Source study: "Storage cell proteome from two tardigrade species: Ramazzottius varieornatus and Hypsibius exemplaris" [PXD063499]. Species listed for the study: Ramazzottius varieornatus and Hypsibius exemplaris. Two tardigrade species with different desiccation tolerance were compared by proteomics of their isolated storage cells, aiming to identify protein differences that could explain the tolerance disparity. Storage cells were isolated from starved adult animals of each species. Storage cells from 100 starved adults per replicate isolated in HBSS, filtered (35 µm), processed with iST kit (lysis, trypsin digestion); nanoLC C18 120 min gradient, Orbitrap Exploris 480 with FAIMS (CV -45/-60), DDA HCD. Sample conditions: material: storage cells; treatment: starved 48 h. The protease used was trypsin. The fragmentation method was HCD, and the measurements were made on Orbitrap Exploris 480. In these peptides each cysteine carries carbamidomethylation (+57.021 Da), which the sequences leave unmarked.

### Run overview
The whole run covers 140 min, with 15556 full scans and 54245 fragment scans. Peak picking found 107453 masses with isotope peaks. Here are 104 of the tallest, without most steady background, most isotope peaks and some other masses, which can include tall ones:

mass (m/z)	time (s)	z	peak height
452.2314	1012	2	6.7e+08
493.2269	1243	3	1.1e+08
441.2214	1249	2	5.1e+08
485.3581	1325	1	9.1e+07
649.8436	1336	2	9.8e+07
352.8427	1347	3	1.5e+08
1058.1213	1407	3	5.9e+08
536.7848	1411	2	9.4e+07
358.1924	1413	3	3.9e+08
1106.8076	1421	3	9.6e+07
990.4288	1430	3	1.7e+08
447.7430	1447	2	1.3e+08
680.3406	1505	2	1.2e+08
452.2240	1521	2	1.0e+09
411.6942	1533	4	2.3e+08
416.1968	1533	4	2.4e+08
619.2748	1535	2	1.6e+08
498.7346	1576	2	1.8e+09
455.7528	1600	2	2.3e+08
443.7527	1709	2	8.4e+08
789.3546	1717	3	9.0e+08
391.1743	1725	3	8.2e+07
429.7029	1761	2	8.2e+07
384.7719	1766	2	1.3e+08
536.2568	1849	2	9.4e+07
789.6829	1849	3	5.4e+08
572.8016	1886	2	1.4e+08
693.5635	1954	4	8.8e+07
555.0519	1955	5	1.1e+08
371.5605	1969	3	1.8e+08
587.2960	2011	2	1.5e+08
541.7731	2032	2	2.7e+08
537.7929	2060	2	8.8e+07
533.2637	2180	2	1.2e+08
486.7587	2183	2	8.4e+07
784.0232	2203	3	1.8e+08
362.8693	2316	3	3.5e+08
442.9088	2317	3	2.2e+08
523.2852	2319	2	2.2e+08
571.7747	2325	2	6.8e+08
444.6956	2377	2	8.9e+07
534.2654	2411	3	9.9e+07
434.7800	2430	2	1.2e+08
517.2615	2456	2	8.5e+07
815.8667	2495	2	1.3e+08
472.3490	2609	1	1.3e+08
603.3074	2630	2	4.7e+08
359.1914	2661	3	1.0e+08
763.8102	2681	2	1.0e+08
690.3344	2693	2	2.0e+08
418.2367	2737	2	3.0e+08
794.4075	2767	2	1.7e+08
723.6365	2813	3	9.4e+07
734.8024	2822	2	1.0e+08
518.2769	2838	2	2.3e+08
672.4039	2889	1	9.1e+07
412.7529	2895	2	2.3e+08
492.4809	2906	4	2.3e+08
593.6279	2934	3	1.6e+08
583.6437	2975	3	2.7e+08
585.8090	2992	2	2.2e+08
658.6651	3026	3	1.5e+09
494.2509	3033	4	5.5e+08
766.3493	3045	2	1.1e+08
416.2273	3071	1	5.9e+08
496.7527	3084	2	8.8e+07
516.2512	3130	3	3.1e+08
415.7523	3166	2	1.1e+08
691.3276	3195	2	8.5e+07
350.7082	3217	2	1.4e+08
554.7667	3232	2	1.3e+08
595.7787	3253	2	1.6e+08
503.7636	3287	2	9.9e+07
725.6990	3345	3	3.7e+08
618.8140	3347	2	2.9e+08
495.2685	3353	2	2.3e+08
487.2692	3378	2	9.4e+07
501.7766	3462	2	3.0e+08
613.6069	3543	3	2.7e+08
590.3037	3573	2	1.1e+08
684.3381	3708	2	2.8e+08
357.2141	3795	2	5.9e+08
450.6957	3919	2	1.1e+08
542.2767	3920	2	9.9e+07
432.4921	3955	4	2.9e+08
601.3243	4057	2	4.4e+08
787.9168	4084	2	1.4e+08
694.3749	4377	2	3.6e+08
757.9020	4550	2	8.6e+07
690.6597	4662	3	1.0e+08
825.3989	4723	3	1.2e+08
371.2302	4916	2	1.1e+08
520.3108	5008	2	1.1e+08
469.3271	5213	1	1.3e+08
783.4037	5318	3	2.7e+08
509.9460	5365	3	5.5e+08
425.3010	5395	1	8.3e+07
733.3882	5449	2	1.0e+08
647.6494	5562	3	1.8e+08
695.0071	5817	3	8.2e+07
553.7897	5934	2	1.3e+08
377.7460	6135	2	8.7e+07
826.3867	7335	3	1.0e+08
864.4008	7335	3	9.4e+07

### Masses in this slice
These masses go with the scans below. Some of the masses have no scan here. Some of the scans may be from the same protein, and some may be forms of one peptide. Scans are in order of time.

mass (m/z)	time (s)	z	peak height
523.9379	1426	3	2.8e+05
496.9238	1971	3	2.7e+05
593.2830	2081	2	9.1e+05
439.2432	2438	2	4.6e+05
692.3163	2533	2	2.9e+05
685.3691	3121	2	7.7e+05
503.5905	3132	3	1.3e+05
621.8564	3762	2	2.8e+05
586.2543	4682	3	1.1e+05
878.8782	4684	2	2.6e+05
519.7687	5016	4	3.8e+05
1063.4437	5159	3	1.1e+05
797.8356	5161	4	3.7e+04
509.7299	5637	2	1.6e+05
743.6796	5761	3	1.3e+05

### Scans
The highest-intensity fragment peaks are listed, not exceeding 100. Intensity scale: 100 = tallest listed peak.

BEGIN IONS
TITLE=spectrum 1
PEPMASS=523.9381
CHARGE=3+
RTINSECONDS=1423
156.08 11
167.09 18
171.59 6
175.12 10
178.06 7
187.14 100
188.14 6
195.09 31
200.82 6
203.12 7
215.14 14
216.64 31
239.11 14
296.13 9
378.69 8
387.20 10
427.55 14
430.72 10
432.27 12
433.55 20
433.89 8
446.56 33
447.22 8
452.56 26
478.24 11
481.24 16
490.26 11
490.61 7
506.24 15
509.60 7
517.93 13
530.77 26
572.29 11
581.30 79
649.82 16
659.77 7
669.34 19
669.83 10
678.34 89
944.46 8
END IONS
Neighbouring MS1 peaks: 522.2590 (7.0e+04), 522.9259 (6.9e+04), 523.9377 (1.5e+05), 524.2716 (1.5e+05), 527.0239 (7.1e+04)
Fragment ions: y1 175.12 | y3 432.27 | y3(2+) 216.64 | y6(2+) 387.20 | y7(2+) 430.72 | y8(2+) 481.24 | y9(2+) 530.77 | y10(2+) 581.30 | y11(2+) 649.82 | y11(3+) 433.55 | y12(2+) 678.34 | y12(3+) 452.56 | b2 215.14 | y6-17(2+) 378.69 | y10-18(2+) 572.29 | y12-18(2+) 669.34 | y12-17(2+) 669.83 | a2 187.14 | prec-18(3+) 517.93 | GH-28 internal 167.09 | GH internal 195.09 | HT internal 239.11 | GHT internal 296.13
Leading candidate: TIGHTVTSPEDTRR (confidence 99%)
Source protein: Phosphomannomutase (RvY_14488-1, A0A1D1VRH8)

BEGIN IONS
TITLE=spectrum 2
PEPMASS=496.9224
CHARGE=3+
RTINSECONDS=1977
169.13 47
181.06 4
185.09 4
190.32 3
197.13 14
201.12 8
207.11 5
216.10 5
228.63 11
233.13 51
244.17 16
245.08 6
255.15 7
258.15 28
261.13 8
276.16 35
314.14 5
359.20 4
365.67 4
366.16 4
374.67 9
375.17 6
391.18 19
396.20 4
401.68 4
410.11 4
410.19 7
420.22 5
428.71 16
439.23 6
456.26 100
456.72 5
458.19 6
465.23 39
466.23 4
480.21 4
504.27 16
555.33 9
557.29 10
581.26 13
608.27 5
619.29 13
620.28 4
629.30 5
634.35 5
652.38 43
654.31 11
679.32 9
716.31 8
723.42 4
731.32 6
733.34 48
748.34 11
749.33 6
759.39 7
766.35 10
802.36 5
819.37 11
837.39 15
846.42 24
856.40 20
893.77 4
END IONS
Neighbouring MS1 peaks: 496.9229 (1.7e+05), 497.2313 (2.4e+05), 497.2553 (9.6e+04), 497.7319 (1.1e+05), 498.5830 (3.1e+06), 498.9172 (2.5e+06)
Fragment ions: y3 359.20 | y4 456.26 | y4(2+) 228.63 | y5 555.33 | y6 652.38 | y7 723.42 | b6 679.32 | b7 766.35 | b8 837.39 | y2-17 255.15 | y4-17 439.23 | b7-18 748.34 | b7-17 749.33 | b7-18(2+) 374.67 | b7-17(2+) 375.17 | b8-18 819.37 | b8-18(2+) 410.19
Leading candidate: QIHDNASAPVPSPR (confidence 98%)
Source protein: IST1 homolog (RvY_18283-1, A0A1D1W8J5)

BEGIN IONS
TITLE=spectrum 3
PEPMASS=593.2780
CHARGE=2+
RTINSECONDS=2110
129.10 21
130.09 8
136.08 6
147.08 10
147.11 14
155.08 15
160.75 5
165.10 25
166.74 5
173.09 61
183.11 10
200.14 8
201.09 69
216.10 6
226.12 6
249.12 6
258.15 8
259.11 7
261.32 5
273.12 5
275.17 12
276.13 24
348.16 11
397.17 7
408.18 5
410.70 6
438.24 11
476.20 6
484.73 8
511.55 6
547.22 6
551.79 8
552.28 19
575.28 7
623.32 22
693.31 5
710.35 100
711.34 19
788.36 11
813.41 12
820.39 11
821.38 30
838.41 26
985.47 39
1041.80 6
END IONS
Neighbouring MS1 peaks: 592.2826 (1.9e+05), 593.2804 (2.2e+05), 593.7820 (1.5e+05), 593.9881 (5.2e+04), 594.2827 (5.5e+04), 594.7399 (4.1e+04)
Fragment ions: y1 147.11 | y2 275.17 | y3 438.24 | y4 552.28 | y5 623.32 | y6 710.35 | y7 838.41 | y8 985.47 | b2 201.09 | b3 348.16 | y1-18 129.10 | y1-17 130.09 | y2-17 258.15 | y7-17 821.38 | y7-18(2+) 410.70 | y8-17(2+) 484.73 | a2 173.09 | QS internal 216.10 | SAN internal 273.12 | FQ internal 276.13 | imm(Y) 136.08
Leading candidate: AEFQSANYQK (confidence 99%)
Source protein: Peptidase M20 domain-containing protein 2 (RvY_00794-1, A0A1D1UK63)

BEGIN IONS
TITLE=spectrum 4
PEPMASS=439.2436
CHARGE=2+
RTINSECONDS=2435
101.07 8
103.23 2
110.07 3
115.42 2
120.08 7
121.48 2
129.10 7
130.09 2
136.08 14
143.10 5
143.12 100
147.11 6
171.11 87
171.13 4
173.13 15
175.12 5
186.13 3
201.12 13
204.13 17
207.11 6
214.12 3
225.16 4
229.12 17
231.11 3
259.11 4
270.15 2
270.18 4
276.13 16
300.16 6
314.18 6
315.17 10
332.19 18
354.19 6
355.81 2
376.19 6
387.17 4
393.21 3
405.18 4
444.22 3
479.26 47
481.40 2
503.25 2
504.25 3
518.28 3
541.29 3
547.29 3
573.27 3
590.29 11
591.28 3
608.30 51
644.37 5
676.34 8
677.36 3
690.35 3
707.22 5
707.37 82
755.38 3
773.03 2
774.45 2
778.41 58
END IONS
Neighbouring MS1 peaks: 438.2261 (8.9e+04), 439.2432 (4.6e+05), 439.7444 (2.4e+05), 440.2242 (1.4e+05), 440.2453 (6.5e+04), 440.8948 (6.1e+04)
Fragment ions: y1 147.11 | y2 204.13 | y3 332.19 | y4 479.26 | y5 608.30 | y6 707.37 | y6(2+) 354.19 | y7 778.41 | b2 171.11 | b3 270.18 | y1-18 129.10 | y1-17 130.09 | y2-18 186.13 | y3-18 314.18 | y3-17 315.17 | y5-18 590.29 | y5-17 591.28 | y6-17 690.35 | a2 143.12 | VE-28 internal 201.12 | VE internal 229.12 | FQ internal 276.13 | AVE internal 300.16 | VEF internal 376.19 | imm(Q) 101.07 | imm(F) 120.08
Leading candidate: VAVEFQGK (confidence 99%)
Source protein: Peptidase M20 domain-containing protein 2 (RvY_00794-1, A0A1D1UK63)

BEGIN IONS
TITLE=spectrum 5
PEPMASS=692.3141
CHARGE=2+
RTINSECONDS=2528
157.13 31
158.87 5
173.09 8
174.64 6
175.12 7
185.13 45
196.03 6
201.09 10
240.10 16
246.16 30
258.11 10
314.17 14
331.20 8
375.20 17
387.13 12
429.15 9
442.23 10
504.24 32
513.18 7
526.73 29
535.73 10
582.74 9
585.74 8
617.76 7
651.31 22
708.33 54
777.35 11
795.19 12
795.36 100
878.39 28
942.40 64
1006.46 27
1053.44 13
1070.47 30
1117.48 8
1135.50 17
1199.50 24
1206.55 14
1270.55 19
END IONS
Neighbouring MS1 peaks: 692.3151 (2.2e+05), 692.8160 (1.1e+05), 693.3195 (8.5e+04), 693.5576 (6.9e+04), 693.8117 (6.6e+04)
Fragment ions: y1 175.12 | y2 246.16 | y3 375.20 | y4 504.24 | y5 651.31 | y6 708.33 | y7 795.36 | y8 942.40 | y9 1070.47 | y9(2+) 535.73 | y10 1199.50 | y11 1270.55 | b2 185.13 | b3 314.17 | b4 442.23 | y7-18 777.35 | y9-64 1006.46 | y9-17 1053.44 | y9-18(2+) 526.73 | y10-64 1135.50 | a2 157.13 | AE-28 internal 173.09 | AE internal 201.09 | EQ-18 internal 240.10 | EQ internal 258.11
Leading candidate: IAEQM(ox)SGFEEAR (confidence 99%)
Source protein: Phosphomannomutase (RvY_14488-1, A0A1D1VRH8)

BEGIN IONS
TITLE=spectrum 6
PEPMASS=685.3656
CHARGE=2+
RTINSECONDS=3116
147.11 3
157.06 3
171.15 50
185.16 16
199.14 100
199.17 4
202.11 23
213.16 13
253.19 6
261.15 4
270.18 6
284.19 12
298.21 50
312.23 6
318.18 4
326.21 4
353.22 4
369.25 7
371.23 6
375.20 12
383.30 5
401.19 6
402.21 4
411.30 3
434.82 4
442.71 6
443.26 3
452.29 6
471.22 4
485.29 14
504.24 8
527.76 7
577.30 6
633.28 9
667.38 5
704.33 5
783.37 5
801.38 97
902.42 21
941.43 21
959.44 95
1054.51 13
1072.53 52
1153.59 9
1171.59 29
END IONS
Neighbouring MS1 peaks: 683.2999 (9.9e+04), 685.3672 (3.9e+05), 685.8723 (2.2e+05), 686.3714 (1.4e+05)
Fragment ions: y1 147.11 | y3 261.15 | y4 318.18 | y5 375.20 | y6 504.24 | y7 633.28 | y8 704.33 | y9 801.38 | y9(2+) 401.19 | y10 902.42 | y11 959.44 | y12 1072.53 | y13 1171.59 | b2 199.14 | b3 298.21 | b4 411.30 | y9-18 783.37 | y10-18(2+) 442.71 | y11-18 941.43 | y11-18(2+) 471.22 | y12-18 1054.51 | y12-18(2+) 527.76 | y13-18 1153.59 | y13-18(2+) 577.30 | a2 171.15 | a4 383.30 | VL-28 internal 185.16 | VL internal 213.16 | VLG internal 270.18 | VVL internal 312.23 | VVLG internal 369.25
Leading candidate: VVVLGTPAEEGGGGK (confidence 90%)
Source protein: Peptidase M20 domain-containing protein 2 (RvY_00794-1, A0A1D1UK63)

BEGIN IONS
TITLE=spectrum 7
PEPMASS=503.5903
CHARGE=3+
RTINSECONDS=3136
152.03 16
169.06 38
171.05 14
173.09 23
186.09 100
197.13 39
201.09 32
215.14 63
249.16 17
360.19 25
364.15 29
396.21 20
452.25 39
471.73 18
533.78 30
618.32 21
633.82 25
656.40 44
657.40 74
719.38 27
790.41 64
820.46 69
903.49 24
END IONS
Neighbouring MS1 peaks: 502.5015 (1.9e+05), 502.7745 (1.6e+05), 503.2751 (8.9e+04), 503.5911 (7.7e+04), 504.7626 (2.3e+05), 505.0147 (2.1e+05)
Fragment ions: y5 618.32 | y6(2+) 360.19 | y8 903.49 | y8(2+) 452.25 | y9(2+) 533.78 | y11(2+) 633.82 | b6 719.38 | b7 790.41 | a2 215.14 | AEY internal 364.15
Leading candidate: EIAEYLATGKEER (confidence 99%)
Source protein: IST1 homolog (RvY_18283-1, A0A1D1W8J5)

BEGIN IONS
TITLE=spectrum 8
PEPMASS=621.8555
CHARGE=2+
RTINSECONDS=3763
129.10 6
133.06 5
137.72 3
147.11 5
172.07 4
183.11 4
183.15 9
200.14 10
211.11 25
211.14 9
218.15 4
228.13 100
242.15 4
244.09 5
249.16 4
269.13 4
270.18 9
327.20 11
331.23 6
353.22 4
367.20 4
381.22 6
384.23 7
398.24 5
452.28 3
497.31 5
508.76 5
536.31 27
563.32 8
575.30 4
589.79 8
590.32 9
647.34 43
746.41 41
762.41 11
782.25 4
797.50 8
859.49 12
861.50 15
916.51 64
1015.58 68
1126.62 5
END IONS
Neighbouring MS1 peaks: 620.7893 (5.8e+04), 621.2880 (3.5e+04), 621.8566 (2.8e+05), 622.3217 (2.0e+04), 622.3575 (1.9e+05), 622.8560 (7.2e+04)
Fragment ions: y1 147.11 | y2 218.15 | y3 331.23 | y6 590.32 | y7 647.34 | y8 746.41 | y9 859.49 | y10 916.51 | y11 1015.58 | b2 228.13 | b3 327.20 | b4 384.23 | b5 497.31 | y1-18 129.10 | y12-17 1126.62 | y12-18(2+) 563.32 | b2-17 211.11 | b4-17 367.20 | a2 200.14 | VGI internal 270.18 | QVGI internal 398.24
Leading candidate: VQVGIVGGSDLAK (confidence 99%)
Source protein: Phosphomannomutase (RvY_14488-1, A0A1D1VRH8)

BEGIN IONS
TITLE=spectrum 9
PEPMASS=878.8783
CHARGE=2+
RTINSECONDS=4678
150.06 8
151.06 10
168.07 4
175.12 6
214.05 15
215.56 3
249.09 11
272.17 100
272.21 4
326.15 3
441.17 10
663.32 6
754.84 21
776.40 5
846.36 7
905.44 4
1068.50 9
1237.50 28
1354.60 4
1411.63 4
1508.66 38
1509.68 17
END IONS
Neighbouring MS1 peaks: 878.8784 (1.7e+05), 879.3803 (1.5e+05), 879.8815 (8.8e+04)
Fragment ions: y1 175.12 | y2 272.17 | y6 776.40 | y7 905.44 | y8 1068.50 | y11 1354.60 | y12 1411.63 | y13 1508.66 | y13(2+) 754.84 | b2 249.09 | PGGN internal 326.15 | PGGND internal 441.17
Leading candidate: TM(ox)PGGNDYEIFEDPR (confidence 99%)
Source protein: Phosphomannomutase (RvY_14488-1, A0A1D1VRH8)

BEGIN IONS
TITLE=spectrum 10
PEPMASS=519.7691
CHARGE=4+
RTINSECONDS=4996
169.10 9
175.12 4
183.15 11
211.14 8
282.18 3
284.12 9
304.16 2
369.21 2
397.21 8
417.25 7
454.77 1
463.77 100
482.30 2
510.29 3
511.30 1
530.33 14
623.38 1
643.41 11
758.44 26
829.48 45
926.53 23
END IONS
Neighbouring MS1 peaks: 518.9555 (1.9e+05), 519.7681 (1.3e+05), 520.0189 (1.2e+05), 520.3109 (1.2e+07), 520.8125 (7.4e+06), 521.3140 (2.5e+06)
Fragment ions: none made
Leading candidate: unassigned
Seems to contain ions of: LPADILLER, 2+, precursor 520.31. Ions: y1 175.12 | b2 211.14 | b3 282.18 | y2 304.16 | b4 397.21 | y3 417.25 | b5 510.29 | y4 530.33 | b6 623.38 | y5 643.41 | y6 758.44 | y7 829.48 | y8 926.53

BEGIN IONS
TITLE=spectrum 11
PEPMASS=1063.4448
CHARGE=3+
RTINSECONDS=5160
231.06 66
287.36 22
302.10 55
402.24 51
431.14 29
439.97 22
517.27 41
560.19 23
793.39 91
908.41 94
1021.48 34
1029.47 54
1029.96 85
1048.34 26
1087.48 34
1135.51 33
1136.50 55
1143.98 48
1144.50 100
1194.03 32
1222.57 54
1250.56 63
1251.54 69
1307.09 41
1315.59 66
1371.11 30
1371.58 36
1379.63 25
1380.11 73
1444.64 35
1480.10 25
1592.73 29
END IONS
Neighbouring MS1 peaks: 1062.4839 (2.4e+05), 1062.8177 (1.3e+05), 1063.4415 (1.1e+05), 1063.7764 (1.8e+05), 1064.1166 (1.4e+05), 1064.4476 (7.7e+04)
Fragment ions: y3 402.24 | y4 517.27 | y6 793.39 | y7 908.41 | y8 1021.48 | y10 1222.57 | y17(2+) 1029.47 | y19(2+) 1143.98 | y21(2+) 1250.56 | b2 231.06 | b3 302.10 | b4 431.14 | b5 560.19
Leading candidate: DDAEEENVNDYREDNSASNLDFEDLNR (confidence 99%)
Source protein: IST1 homolog (RvY_18283-1, A0A1D1W8J5)

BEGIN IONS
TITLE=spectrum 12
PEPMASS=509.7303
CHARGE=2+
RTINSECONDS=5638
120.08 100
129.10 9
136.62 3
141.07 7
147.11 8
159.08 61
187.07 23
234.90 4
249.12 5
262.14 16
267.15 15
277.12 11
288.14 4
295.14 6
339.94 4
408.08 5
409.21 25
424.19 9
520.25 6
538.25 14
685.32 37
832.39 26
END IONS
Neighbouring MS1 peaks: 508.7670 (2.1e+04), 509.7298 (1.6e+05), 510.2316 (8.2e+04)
Fragment ions: y1 147.11 | y2 262.14 | y3 409.21 | y4 538.25 | y5 685.32 | y6 832.39 | b2 187.07 | y1-18 129.10 | y4-18 520.25 | a2 159.08 | FE-28 internal 249.12 | FF-28 internal 267.15 | FE internal 277.12 | FF internal 295.14 | FFE internal 424.19 | imm(F) 120.08
Leading candidate: DAFFEFDK (confidence 99%)
Source protein: Phosphomannomutase (RvY_14488-1, A0A1D1VRH8)

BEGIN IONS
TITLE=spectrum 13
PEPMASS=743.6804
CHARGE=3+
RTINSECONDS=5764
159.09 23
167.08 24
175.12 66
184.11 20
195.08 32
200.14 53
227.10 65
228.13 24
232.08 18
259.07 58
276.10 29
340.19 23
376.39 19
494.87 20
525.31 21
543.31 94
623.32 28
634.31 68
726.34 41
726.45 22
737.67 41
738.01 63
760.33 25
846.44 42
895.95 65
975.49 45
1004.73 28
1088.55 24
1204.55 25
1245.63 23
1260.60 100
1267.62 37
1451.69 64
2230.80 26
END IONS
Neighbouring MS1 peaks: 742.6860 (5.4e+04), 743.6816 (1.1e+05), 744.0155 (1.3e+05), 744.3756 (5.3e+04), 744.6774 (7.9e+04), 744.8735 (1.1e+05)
Fragment ions: none made
Leading candidate: unknown

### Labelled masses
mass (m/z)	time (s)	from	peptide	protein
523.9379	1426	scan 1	TIGHTVTSPEDTRR	Phosphomannomutase (A0A1D1VRH8)
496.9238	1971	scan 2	QIHDNASAPVPSPR	IST1 homolog (A0A1D1W8J5)
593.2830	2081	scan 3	AEFQSANYQK	Peptidase M20 domain-containing protein 2 (A0A1D1UK63)
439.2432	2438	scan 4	VAVEFQGK	Peptidase M20 domain-containing protein 2 (A0A1D1UK63)
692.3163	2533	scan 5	IAEQM(ox)SGFEEAR	Phosphomannomutase (A0A1D1VRH8)
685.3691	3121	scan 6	VVVLGTPAEEGGGGK	Peptidase M20 domain-containing protein 2 (A0A1D1UK63)
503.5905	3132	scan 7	EIAEYLATGKEER	IST1 homolog (A0A1D1W8J5)
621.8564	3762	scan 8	VQVGIVGGSDLAK	Phosphomannomutase (A0A1D1VRH8)
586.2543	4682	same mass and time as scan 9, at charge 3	TM(ox)PGGNDYEIFEDPR	Phosphomannomutase (A0A1D1VRH8)
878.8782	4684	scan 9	TM(ox)PGGNDYEIFEDPR	Phosphomannomutase (A0A1D1VRH8)
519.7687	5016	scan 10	unknown	-
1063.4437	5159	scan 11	DDAEEENVNDYREDNSASNLDFEDLNR	IST1 homolog (A0A1D1W8J5)
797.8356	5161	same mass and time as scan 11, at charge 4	DDAEEENVNDYREDNSASNLDFEDLNR	IST1 homolog (A0A1D1W8J5)
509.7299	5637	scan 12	DAFFEFDK	Phosphomannomutase (A0A1D1VRH8)
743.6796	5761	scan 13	unknown	-

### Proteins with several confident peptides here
- Scans 1, 5, 8, 9 and 12: 5 peptides of Phosphomannomutase (RvY_14488-1, A0A1D1VRH8). These scans cover residues 44-68, 148-155 and 217-245 of its 252 residues.
- Scans 2, 7 and 11: 3 peptides of IST1 homolog (RvY_18283-1, A0A1D1W8J5). These scans cover residues 39-51, 325-338 and 364-390 of its 399 residues.
- Scans 3, 4 and 6: 3 peptides of Peptidase M20 domain-containing protein 2 (RvY_00794-1, A0A1D1UK63). These scans cover residues 73-82, 145-159 and 195-202 of its 418 residues.